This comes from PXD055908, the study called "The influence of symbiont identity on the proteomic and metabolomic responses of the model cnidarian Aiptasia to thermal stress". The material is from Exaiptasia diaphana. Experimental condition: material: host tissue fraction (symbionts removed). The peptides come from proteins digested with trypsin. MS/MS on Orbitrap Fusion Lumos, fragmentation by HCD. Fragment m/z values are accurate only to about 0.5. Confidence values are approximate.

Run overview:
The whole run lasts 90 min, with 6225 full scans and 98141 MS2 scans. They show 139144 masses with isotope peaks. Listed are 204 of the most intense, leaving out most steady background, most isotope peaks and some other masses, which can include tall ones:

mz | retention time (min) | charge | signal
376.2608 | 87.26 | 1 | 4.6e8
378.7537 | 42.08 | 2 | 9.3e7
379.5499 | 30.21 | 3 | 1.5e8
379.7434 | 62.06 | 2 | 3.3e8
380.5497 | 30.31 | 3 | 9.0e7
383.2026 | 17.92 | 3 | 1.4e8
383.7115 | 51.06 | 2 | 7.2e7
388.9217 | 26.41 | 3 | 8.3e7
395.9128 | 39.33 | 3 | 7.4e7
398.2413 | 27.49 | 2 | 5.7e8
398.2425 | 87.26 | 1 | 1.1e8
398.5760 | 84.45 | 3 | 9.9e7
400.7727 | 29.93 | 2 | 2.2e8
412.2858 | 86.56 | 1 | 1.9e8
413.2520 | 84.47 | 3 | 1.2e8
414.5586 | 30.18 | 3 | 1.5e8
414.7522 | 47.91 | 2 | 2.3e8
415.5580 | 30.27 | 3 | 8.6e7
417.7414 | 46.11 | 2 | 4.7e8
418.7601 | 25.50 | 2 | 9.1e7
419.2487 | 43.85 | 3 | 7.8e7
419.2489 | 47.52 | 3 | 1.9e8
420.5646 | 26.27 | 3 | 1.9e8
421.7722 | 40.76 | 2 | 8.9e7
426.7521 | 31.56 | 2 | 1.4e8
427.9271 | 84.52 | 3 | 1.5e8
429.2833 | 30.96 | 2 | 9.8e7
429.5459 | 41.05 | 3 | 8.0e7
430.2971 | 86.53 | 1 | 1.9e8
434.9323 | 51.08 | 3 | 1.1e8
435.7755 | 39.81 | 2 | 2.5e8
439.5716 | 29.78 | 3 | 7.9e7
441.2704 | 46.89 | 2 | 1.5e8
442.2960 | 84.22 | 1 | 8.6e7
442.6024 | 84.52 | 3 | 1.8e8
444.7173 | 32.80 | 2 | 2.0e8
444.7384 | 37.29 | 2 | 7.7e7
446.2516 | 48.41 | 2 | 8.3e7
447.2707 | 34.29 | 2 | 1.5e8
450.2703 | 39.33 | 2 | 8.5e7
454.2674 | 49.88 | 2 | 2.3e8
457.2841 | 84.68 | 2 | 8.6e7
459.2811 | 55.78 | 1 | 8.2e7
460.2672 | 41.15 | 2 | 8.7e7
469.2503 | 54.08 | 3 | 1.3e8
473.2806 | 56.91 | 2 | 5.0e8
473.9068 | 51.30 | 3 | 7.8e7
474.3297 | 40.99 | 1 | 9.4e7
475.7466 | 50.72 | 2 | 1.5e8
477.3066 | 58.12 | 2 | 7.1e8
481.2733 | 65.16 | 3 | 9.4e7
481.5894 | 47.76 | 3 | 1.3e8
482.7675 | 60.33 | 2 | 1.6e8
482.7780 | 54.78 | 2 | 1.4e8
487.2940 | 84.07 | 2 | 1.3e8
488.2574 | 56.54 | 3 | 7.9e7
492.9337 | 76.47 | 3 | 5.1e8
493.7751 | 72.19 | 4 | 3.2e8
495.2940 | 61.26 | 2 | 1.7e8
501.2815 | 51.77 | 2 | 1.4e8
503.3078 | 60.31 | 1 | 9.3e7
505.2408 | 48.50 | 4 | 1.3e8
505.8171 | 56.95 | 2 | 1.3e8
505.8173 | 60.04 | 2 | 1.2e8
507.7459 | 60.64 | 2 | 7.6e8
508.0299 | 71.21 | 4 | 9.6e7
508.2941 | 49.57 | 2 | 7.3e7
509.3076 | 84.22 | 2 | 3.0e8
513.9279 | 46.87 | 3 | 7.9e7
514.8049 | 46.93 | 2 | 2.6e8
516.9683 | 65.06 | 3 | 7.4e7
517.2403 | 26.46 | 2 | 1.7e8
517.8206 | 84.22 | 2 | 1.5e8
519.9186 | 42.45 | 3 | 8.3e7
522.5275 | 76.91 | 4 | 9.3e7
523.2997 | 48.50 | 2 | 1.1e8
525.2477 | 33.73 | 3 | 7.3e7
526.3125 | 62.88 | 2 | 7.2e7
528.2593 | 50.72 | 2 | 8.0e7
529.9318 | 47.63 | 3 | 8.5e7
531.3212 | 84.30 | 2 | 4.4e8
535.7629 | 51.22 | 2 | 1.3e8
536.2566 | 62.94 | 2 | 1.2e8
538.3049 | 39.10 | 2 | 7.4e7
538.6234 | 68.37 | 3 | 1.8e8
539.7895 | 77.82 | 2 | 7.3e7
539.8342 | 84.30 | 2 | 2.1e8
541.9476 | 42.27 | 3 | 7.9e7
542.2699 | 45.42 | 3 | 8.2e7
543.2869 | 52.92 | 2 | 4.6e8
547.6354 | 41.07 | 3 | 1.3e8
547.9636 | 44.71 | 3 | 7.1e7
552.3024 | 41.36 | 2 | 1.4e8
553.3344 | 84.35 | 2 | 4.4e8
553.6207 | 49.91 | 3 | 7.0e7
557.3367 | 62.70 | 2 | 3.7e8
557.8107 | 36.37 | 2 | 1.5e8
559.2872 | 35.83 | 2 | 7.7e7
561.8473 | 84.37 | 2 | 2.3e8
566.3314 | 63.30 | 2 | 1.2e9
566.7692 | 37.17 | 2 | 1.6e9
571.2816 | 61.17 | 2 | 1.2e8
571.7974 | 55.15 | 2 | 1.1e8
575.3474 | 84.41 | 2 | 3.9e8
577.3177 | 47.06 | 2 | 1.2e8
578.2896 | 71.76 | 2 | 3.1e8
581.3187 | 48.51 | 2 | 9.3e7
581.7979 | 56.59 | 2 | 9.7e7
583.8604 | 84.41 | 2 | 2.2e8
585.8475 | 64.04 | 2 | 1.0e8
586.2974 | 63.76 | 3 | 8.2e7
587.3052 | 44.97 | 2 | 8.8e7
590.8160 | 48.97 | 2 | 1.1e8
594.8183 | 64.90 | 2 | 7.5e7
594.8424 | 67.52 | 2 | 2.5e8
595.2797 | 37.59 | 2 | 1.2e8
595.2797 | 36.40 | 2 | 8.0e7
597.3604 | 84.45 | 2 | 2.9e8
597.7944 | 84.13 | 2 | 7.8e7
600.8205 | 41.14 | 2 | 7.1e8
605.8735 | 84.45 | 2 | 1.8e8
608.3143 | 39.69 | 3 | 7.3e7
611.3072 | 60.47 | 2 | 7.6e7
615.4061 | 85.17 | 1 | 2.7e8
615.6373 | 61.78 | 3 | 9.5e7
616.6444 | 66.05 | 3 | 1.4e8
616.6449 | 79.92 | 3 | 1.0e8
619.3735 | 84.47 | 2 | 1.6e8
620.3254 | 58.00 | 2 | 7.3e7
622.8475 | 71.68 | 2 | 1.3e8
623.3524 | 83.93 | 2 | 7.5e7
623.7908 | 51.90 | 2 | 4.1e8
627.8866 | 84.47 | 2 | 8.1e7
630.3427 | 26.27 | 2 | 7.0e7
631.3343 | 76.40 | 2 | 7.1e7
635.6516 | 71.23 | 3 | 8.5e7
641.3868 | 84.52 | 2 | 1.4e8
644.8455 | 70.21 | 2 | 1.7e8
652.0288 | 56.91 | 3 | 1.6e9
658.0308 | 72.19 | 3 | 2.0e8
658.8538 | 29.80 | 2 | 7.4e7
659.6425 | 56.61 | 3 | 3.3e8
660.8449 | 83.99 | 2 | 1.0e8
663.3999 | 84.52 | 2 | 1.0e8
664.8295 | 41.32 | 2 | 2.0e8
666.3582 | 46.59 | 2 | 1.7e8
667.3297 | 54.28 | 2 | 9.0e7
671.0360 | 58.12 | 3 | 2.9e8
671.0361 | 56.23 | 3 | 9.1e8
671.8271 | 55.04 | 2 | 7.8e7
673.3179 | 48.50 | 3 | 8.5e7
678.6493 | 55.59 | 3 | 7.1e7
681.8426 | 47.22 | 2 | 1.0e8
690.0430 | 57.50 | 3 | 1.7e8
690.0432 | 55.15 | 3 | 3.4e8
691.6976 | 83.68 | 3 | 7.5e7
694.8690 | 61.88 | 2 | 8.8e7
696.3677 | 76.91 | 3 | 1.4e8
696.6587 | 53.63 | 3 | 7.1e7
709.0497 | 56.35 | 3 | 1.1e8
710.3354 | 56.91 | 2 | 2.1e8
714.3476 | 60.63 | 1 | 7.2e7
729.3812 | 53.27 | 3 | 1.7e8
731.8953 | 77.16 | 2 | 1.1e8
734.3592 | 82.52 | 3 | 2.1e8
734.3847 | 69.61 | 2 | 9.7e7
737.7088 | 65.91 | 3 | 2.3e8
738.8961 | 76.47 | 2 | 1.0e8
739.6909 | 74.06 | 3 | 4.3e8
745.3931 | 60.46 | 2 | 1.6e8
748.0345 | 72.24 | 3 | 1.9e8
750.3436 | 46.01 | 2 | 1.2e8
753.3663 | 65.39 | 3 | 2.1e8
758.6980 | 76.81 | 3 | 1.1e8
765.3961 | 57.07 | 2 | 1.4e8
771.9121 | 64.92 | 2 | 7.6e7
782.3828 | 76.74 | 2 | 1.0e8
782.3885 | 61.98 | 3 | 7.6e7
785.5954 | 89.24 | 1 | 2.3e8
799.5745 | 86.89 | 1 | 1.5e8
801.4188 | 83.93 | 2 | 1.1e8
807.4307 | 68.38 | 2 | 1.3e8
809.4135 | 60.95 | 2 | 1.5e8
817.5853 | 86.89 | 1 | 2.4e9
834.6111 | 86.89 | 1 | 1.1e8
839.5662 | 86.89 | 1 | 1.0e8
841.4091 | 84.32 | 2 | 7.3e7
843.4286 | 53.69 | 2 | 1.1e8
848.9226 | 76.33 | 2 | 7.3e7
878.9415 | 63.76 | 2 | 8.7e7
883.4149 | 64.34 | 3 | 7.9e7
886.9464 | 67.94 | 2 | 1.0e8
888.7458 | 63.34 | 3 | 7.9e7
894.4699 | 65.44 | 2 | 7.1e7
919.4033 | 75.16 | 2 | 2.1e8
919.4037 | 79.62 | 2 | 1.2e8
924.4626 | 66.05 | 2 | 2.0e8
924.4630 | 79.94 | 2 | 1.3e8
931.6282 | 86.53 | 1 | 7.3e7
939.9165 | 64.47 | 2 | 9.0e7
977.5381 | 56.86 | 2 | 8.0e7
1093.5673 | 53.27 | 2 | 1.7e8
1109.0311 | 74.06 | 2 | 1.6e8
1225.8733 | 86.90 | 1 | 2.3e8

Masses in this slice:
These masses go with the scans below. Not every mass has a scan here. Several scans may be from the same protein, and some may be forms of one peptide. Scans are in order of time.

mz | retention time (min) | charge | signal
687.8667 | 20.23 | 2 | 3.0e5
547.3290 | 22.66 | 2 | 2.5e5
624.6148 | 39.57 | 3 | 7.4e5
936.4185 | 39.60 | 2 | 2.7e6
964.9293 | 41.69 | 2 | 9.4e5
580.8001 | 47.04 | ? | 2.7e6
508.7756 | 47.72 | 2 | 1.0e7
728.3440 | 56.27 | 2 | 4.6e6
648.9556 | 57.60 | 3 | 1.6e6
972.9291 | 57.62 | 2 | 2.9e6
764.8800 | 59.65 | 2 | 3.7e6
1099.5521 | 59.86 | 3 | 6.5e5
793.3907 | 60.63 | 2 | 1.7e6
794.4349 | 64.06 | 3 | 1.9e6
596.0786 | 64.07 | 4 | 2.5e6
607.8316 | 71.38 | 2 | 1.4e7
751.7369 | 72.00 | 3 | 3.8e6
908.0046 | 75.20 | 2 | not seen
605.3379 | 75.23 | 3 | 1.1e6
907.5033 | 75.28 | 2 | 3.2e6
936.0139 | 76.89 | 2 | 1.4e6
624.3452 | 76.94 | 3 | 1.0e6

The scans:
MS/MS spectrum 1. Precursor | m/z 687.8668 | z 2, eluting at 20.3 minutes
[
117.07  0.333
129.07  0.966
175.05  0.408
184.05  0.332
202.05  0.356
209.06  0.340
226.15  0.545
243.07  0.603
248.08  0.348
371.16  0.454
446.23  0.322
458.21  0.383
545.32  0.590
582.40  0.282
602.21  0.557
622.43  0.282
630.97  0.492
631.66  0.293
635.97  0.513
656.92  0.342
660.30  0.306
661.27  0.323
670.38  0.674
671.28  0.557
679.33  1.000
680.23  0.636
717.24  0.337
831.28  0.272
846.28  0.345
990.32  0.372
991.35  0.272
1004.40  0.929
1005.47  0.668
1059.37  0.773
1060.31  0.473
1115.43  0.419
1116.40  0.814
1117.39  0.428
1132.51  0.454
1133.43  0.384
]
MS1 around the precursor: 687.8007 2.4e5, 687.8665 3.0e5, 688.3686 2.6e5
Peak labels:
ion	m/z
y1-H2O	129.07
b2	243.07
y2	248.08
b3	371.16
y4	458.21
y5	545.32
y12²⁺	630.97
y6	660.30
y8	846.28
y10	1004.40
y10 M+1	1005.47
y11	1132.51
y11 M+1	1133.43
Sequences that fit:
- NKQGTSVDSPITK (firm)

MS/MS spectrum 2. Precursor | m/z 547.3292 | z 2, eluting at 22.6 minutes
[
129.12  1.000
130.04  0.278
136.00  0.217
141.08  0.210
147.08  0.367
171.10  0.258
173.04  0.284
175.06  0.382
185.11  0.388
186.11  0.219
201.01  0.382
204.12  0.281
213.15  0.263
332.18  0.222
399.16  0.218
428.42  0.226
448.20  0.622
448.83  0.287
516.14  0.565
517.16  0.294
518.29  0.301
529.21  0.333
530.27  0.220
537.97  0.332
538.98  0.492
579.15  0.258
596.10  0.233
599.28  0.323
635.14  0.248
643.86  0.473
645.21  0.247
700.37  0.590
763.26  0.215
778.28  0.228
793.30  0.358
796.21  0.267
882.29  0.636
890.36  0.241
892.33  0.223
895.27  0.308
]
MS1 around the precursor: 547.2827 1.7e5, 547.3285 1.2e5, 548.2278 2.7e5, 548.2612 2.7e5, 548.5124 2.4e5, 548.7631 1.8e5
Peak labels: nothing assigned
Sequences that fit: no reliable match

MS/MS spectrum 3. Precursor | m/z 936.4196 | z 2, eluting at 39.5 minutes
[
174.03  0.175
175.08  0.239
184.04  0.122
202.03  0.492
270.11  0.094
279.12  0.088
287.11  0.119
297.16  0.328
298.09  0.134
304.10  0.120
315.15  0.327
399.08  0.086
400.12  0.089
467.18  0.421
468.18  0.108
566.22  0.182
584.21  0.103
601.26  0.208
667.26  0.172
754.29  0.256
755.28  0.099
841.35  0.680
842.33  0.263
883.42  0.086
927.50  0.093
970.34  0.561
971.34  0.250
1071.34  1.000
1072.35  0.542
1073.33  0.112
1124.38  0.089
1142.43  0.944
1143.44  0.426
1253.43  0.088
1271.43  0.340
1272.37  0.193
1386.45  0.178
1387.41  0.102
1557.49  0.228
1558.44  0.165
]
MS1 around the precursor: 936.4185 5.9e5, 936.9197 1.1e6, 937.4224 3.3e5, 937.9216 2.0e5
Peak labels:
ion	m/z
a2	174.03
y1	175.08
b2-H2O	184.04
b2	202.03
a3	287.11
b3-H2O	297.16
y2	304.10
b3	315.15
y3	467.18
y4	566.22
b6-NH3	584.21
b6	601.26
y5	667.26
y6	754.29
y6 M+1	755.28
y7	841.35
y7 M+1	842.33
precursor-H2O²⁺	927.50
y8	970.34
y8 M+1	971.34
y9	1071.34
y9 M+1	1072.35
y10-H2O	1124.38
y10	1142.43
y10 M+1	1143.44
y11-H2O	1253.43
y11	1271.43
y11 M+1	1272.37
y12	1386.45
y12 M+1	1387.41
y14	1557.49
y14 M+1	1558.44
Sequences that fit:
- NSIGNDEATESSTVYER (firm)

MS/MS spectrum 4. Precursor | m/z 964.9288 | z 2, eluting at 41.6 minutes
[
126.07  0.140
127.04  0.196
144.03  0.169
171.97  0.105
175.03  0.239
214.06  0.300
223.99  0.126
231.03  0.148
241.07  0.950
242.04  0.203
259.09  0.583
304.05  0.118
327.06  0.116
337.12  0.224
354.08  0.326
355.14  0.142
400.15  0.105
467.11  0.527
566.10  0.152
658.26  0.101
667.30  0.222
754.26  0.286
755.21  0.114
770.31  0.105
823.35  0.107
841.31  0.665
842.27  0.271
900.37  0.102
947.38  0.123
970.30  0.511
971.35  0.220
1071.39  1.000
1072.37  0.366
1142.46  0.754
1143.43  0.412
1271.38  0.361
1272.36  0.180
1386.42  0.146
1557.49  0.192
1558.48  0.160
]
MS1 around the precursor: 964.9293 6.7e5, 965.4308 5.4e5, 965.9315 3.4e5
Against scan 3, this peptide measures about 57.02 Da heavier. The peaks in common include that scan's y6, y7, y8, y9, y10, y11, y12 and y14. Moved by the same mass: that scan's b2 to 259.09, b6 to 658.26.
Peak labels:
ion	m/z
a1	144.03
b1	171.97
y1	175.03
a2	231.03
b2-H2O	241.07
b2	259.09
y2	304.05
b3-H2O	354.08
y3	467.11
y4	566.10
b6	658.26
y5	667.30
y6	754.26
y6 M+1	755.21
b7-NH3 or y14-H2O²⁺	770.31
y7-H2O	823.35
y7	841.31
y7 M+1	842.27
y8	970.30
y8 M+1	971.35
y9	1071.39
y9 M+1	1072.37
y10	1142.46
y10 M+1	1143.43
y11	1271.38
y11 M+1	1272.36
y12	1386.42
y14	1557.49
y14 M+1	1558.48
Sequences that fit:
- (cam)-NSIGNDEATESSTVYER (fair)

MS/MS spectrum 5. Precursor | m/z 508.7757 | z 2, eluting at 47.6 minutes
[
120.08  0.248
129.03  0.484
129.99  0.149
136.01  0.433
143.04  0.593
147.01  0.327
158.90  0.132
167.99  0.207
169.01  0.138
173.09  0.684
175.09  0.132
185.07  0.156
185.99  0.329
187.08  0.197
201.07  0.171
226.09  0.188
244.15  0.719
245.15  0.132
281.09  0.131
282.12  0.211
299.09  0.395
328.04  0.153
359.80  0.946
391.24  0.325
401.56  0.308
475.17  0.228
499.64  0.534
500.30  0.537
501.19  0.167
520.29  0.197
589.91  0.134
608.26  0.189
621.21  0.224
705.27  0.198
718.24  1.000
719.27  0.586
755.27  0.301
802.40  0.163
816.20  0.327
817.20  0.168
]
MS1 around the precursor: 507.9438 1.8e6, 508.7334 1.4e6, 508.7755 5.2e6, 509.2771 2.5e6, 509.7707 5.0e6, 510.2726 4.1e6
Peak labels:
ion	m/z
Imm-F	120.08
y1-H2O	129.03
y1	147.01
b2-H2O	167.99
b2	185.99
y2-H2O	226.09
y2	244.15
b3-H2O	281.09
b3-NH3	282.12
b3	299.09
y6²⁺	359.80
y3	391.24
precursor-H2O²⁺	499.64
y4	520.29
b6-H2O	608.26
y5	621.21
y6	718.24
y6 M+1	719.27
b7-H2O	755.27
Sequences that fit:
- QGLPTEFPK (firm)

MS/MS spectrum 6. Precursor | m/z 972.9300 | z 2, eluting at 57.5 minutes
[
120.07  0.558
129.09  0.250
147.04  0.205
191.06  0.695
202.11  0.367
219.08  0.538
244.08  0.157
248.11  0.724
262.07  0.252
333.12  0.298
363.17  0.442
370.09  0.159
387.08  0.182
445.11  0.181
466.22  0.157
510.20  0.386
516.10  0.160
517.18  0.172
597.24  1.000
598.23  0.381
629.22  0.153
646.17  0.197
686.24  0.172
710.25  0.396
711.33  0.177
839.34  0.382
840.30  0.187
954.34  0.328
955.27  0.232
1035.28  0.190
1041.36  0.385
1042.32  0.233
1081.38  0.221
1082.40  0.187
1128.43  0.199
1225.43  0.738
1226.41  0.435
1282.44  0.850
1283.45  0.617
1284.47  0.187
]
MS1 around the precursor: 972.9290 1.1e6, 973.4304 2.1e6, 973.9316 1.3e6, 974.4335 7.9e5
Peak labels:
ion	m/z
Imm-F	120.07
y1-H2O	129.09
y1	147.04
a2	191.06
b2	219.08
y2	248.11
b3	333.12
y3	363.17
y4	510.20
b6-H2O	516.10
b6-NH3	517.18
y5	597.24
y5 M+1	598.23
b7-NH3	646.17
y6	710.25
y6 M+1	711.33
y7	839.34
y7 M+1	840.30
y8	954.34
y8 M+1	955.27
y9	1041.36
y9 M+1	1042.32
y10	1128.43
y11	1225.43
y11 M+1	1226.41
y12	1282.44
y12 M+1	1283.45
Sequences that fit:
- AFNSGGEGPSSDELSFDTK (firm)

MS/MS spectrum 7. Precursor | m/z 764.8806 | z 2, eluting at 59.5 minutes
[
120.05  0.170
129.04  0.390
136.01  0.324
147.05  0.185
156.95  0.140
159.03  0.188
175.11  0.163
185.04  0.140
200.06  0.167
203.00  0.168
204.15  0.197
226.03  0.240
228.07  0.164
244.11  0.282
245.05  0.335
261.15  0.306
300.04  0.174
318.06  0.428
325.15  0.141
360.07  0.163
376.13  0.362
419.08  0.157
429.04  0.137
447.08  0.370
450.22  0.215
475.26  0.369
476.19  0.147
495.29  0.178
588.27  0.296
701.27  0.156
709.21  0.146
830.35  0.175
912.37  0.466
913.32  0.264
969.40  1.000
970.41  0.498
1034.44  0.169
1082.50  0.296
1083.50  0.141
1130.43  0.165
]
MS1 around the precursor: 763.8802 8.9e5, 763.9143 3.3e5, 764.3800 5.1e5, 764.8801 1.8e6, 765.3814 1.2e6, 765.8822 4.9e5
Peak labels:
ion	m/z
y1-H2O	129.04
y1	147.05
a2	175.11
b2-H2O	185.04
b2	203.00
y2-NH3	244.11
y2	261.15
b3-H2O	300.04
b3	318.06
y3	376.13
a4	419.08
b4-H2O	429.04
b4	447.08
y4	475.26
y4 M+1	476.19
y5	588.27
y6	701.27
y8	912.37
y8 M+1	913.32
y9	969.40
y9 M+1	970.41
y10	1082.50
y10 M+1	1083.50
Sequences that fit:
- SDDELGPNIIVDNK (firm)

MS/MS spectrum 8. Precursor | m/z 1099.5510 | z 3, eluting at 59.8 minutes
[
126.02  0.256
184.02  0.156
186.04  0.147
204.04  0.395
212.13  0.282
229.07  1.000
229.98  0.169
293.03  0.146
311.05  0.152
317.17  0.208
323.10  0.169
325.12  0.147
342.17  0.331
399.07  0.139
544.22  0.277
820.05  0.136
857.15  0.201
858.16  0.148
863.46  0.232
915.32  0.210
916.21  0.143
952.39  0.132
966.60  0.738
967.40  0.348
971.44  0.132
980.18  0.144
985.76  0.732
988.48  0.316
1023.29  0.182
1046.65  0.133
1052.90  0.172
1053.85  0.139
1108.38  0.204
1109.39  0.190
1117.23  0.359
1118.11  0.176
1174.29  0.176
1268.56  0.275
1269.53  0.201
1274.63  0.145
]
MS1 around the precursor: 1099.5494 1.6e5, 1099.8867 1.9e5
Peak labels:
ion	m/z
y2-H2O	186.04
y2	204.04
b2-NH3	212.13
b2	229.07
y3	317.17
b3-NH3	325.12
b3	342.17
b4	399.07
y5	544.22
y16²⁺	820.05
y8	857.15
y17²⁺	863.46
y26³⁺	915.32
y28³⁺	966.60
y29³⁺	985.76
y19²⁺	988.48
y30³⁺	1023.29
y20²⁺	1052.90
y21²⁺	1117.23
y12 or b25²⁺	1268.56
Sequences that fit:
- NNIGPGPVSNIQESYSGQNAPTGRPTDVQIGK selected as M+1 (good)

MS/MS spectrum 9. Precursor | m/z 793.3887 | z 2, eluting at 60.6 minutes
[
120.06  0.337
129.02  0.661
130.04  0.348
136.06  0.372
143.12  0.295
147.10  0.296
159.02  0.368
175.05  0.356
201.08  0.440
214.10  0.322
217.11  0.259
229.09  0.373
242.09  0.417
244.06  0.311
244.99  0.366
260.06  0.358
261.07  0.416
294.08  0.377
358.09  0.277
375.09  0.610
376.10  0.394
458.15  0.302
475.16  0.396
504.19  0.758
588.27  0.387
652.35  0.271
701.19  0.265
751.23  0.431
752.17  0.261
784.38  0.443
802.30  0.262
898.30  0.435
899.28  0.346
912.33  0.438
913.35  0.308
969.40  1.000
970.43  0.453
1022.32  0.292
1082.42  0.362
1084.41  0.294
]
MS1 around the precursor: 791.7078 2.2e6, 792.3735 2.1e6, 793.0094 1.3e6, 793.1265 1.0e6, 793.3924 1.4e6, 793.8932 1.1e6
Compared with scan 7, the neutral mass is about 57.02 Da heavier. The peaks in common include that scan's y1, y2, y4, y5, y6, y8, y9 and y10. Moved by the same mass: scan 7's b2 to 260.06, b3 to 375.09, b4 to 504.19.
Peak labels:
ion	m/z
y1-H2O	129.02
y1	147.10
b2-H2O	242.09
b2	260.06
y2	261.07
y3-H2O	358.09
b3	375.09
y4	475.16
b4	504.19
y5	588.27
y6	701.19
precursor-H2O²⁺	784.38
y8	912.33
y8 M+1	913.35
y9	969.40
y9 M+1	970.43
y10	1082.42
Sequences that fit:
- (cam)-SDDELGPNIIVDNK (fair)
- SD(cam)DELGPNIIVDNK (speculative)

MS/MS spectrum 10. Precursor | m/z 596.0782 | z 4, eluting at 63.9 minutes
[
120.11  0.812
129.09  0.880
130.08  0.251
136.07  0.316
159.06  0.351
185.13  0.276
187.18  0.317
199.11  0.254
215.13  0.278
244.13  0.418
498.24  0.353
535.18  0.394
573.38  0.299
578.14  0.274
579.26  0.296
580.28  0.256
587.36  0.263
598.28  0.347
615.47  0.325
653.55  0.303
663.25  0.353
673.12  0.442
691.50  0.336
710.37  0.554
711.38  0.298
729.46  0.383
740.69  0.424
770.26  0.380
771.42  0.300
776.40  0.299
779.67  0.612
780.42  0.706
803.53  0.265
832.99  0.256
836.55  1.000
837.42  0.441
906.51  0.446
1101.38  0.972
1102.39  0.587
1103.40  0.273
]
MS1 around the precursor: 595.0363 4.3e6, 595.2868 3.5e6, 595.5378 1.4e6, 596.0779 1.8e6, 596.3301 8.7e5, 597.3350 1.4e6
Peak labels:
ion	m/z
b2-NH3	199.11
b5	498.24
y4	535.18
b6-H2O	579.26
y10²⁺	615.47
y5	663.25
y11²⁺	673.12
b7	710.37
b7 M+1	711.38
y12²⁺	729.46
y6	776.40
y13²⁺	779.67
b15²⁺	803.53
y14²⁺	836.55
b9-H2O	906.51
y9	1101.38
y9 M+1	1102.39
Sequences that fit:
- KSPANVIITLDKPLDLQC(cam)EAR (firm)

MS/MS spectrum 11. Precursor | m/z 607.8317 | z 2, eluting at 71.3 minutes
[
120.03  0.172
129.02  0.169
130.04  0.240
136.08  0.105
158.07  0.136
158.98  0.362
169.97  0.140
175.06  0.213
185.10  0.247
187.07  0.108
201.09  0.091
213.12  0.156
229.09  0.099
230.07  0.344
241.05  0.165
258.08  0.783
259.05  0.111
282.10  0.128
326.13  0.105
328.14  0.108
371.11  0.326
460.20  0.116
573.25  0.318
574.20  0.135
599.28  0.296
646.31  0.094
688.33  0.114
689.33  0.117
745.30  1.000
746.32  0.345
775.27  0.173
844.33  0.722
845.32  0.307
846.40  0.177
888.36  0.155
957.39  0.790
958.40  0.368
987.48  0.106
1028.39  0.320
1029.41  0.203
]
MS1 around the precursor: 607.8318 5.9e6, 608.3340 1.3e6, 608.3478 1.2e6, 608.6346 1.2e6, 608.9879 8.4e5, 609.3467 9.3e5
Peak labels:
ion	m/z
y1-NH3	158.07
y1	175.06
a2	230.07
b2-NH3	241.05
b2	258.08
b3	371.11
y4	460.20
y5	573.25
y5 M+1	574.20
y6	688.33
y7	745.30
y7 M+1	746.32
y8	844.33
y8 M+1	845.32
y9	957.39
y9 M+1	958.40
y10	1028.39
y10 M+1	1029.41
Sequences that fit:
- WALVGDLAVDR (firm)

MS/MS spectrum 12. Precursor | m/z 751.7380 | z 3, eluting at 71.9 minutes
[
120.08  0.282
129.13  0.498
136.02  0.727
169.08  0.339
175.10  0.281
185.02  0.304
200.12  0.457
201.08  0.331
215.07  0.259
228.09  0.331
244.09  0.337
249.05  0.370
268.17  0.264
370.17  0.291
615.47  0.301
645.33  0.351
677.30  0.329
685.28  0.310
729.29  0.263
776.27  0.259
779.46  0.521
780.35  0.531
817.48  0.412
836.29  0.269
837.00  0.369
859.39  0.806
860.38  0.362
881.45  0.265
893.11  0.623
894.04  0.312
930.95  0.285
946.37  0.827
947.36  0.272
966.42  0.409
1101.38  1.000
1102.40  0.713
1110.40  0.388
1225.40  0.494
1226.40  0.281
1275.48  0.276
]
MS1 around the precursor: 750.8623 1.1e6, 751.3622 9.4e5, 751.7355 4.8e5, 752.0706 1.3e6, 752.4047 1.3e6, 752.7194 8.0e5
Against scan 10, this peptide measures about 128.09 Da lighter. The peaks in common include scan 10's y6, y9, y10²⁺, y12²⁺ and y14²⁺. Shifted by that mass: that scan's b5 to 370.17 (b4 here).
Peak labels:
ion	m/z
y1	175.10
b2	185.02
a3 or y2-H2O	228.09
y4²⁺	268.17
b4	370.17
y10²⁺	615.47
y12²⁺	729.29
y6	776.27
y13²⁺	780.35
y14²⁺	836.29
a9	881.45
y15²⁺	893.11
b17-H2O²⁺	930.95
y9	1101.38
y9 M+1	1102.40
Sequences that fit:
- SPANVIITLDKPLDLQC(cam)EAR (firm)

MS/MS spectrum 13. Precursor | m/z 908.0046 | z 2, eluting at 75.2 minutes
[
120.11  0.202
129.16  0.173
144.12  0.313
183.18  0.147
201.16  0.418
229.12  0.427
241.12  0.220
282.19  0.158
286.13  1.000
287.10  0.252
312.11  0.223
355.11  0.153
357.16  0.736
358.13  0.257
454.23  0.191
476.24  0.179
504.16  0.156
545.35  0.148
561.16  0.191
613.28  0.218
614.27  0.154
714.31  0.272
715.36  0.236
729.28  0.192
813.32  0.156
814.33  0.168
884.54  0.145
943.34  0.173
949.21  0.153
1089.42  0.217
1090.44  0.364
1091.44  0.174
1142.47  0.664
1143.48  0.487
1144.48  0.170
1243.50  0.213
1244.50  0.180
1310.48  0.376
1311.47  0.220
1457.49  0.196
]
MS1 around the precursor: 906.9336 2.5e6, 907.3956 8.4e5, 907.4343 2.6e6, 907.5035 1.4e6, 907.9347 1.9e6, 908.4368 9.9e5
Peak labels:
ion	m/z
b2-H2O	183.18
b2	201.16
b3-H2O	282.19
y5	545.35
y11-H2O²⁺	613.28
y10	1142.47
y10 M+1	1143.48
y11	1243.50
y11 M+1	1244.50
Sequences that fit:
- VTVTGLTPYSSYTLAIK selected as M+1 (good)

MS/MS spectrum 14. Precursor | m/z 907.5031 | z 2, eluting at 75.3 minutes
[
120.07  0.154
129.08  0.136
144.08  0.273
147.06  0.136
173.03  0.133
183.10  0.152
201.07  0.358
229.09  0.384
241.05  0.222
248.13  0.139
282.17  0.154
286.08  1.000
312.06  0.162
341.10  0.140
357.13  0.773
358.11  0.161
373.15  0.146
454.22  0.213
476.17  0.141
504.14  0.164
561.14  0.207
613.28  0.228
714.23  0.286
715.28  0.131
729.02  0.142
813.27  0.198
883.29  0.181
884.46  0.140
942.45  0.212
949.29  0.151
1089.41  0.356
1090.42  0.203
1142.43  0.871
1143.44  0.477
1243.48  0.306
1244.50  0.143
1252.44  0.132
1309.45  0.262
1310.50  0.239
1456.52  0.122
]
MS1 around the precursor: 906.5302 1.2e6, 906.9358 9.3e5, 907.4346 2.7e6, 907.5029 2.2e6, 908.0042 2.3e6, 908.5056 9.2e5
Peak labels:
ion	m/z
y1-H2O	129.08
y1	147.06
a2	173.03
b2-H2O	183.10
b2	201.07
b3-H2O	282.17
a4	373.15
y11-H2O²⁺	613.28
y10	1142.43
y10 M+1	1143.44
y11	1243.48
y11 M+1	1244.50
Sequences that fit:
- VTVTGLTPYSSYTLAIK (good)

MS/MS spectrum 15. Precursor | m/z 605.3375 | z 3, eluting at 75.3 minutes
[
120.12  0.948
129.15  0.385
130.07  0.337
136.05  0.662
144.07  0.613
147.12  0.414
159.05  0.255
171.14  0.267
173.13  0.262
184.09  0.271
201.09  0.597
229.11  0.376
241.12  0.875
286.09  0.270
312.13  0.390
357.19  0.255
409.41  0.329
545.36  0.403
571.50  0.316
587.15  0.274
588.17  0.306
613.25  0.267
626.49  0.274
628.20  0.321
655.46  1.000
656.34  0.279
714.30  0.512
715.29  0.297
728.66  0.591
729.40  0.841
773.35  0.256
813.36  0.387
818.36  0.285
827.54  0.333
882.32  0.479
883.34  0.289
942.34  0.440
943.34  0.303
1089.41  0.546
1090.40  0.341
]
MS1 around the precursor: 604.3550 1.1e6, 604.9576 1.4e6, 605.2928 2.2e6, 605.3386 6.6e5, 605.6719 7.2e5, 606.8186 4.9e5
Peak labels:
ion	m/z
y1-H2O	129.15
Imm-Y	136.05
y1	147.12
a2	173.13
b2-NH3	184.09
b2	201.09
b6²⁺	286.09
y5	545.36
y11-H2O²⁺	613.25
b12-H2O²⁺	626.49
Sequences that fit:
- VTVTGLTPYSSYTLAIK (good)

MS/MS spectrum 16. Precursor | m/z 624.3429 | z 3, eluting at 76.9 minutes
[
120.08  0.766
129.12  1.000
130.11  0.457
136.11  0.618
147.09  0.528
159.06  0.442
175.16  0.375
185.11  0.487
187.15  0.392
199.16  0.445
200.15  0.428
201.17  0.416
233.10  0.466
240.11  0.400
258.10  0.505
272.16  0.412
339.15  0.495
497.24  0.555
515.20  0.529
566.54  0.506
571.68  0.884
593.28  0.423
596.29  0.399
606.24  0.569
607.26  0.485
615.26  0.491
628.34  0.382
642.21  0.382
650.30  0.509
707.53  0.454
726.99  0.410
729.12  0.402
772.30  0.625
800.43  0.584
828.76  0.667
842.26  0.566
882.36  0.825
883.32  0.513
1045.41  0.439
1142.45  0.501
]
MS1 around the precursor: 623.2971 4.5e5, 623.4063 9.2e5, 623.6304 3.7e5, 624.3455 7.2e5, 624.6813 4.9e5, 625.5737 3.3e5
Compared with scan 14, this peptide measures about 57.02 Da heavier. Shared peaks include that scan's y1 and y10. Moved by the same mass: scan 14's b2 to 258.10.
Peak labels:
ion	m/z
a1 or y1-H2O	129.12
Imm-Y	136.11
y1	147.09
b2-H2O	240.11
b2	258.10
b3-H2O	339.15
b5-H2O	497.24
b5	515.20
y10²⁺	571.68
b6	628.34
y13²⁺	707.53
y8	882.36
y8 M+1	883.32
y9	1045.41
y10	1142.45
Sequences that fit:
- (cam)-VTVTGLTPYSSYTLAIK (fair)

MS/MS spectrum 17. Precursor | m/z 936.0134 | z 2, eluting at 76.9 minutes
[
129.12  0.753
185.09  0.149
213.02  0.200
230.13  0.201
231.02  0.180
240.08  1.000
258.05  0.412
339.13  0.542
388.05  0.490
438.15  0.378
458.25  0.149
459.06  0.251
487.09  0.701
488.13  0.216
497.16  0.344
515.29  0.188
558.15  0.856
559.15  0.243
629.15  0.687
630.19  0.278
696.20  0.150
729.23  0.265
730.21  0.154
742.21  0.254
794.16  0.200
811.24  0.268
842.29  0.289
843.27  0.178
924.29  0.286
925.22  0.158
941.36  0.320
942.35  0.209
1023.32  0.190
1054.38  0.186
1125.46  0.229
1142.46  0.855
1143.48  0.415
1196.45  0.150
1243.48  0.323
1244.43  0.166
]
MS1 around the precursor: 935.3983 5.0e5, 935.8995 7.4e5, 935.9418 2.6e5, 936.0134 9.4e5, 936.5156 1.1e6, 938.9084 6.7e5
Peak labels:
ion	m/z
a1 or y1-H2O	129.12
a2	230.13
b2-H2O	240.08
b2	258.05
b3-H2O	339.13
b4	458.25
a5	487.09
b5-H2O	497.16
b5	515.29
b7	729.23
b7 M+1	730.21
y10-NH3	1125.46
y10	1142.46
y10 M+1	1143.48
y11	1243.48
y11 M+1	1244.43
Sequences that fit:
- (cam)-VTVTGLTPYSSYTLAIK (tentative)

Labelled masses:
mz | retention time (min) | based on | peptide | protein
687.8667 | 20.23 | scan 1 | NKQGTSVDSPITK | Neuroglian-like (A0A913YNL4)
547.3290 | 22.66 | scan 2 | unlabelled | -
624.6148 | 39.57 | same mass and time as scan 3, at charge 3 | NSIGNDEATESSTVYER | Neuroglian-like (A0A913YNL4)
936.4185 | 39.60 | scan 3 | NSIGNDEATESSTVYER | Neuroglian-like (A0A913YNL4)
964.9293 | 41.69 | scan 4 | (cam)-NSIGNDEATESSTVYER (uncertain) | Neuroglian-like (A0A913YNL4), if the peptide is right
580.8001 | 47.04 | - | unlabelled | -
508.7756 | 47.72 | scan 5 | QGLPTEFPK | Neuroglian-like (A0A913YNL4)
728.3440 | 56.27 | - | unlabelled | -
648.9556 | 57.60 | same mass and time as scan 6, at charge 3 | AFNSGGEGPSSDELSFDTK | Neuroglian-like (A0A913YNL4)
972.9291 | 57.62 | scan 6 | AFNSGGEGPSSDELSFDTK | Neuroglian-like (A0A913YNL4)
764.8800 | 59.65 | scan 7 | SDDELGPNIIVDNK | Neuroglian-like (A0A913YNL4)
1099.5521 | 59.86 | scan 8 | NNIGPGPVSNIQESYSGQNAPTGRPTDVQIGK selected as M+1 | Neuroglian-like (A0A913YNL4)
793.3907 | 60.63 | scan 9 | (cam)-SDDELGPNIIVDNK (uncertain) | Neuroglian-like (A0A913YNL4), if the peptide is right
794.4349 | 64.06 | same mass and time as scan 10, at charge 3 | KSPANVIITLDKPLDLQC(cam)EAR | Neuroglian-like (A0A913YNL4)
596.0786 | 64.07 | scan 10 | KSPANVIITLDKPLDLQC(cam)EAR | Neuroglian-like (A0A913YNL4)
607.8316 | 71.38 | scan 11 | WALVGDLAVDR | Neuroglian-like (A0A913YNL4)
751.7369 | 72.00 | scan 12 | SPANVIITLDKPLDLQC(cam)EAR | Neuroglian-like (A0A913YNL4)
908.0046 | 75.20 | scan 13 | VTVTGLTPYSSYTLAIK selected as M+1 | Neuroglian-like (A0A913YNL4)
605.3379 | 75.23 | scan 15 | VTVTGLTPYSSYTLAIK | Neuroglian-like (A0A913YNL4)
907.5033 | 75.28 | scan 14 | VTVTGLTPYSSYTLAIK | Neuroglian-like (A0A913YNL4)
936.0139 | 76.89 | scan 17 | (cam)-VTVTGLTPYSSYTLAIK (only a guess) | Neuroglian-like (A0A913YNL4), if the peptide is right
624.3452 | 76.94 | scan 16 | (cam)-VTVTGLTPYSSYTLAIK (uncertain) | Neuroglian-like (A0A913YNL4), if the peptide is right

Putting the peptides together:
- Scans 1, 3, 5, 6, 7, 8, 10, 11, 12, 13, 14 and 15: 10 peptides of Neuroglian-like (A0A913YNL4). These scans cover residues 385-398, 509-525, 531-551, 723-731, 812-843, 907-942, 1107-1117 and 1127-1139 of its 1282 residues. Scans 4, 9, 16 and 17 may belong here too.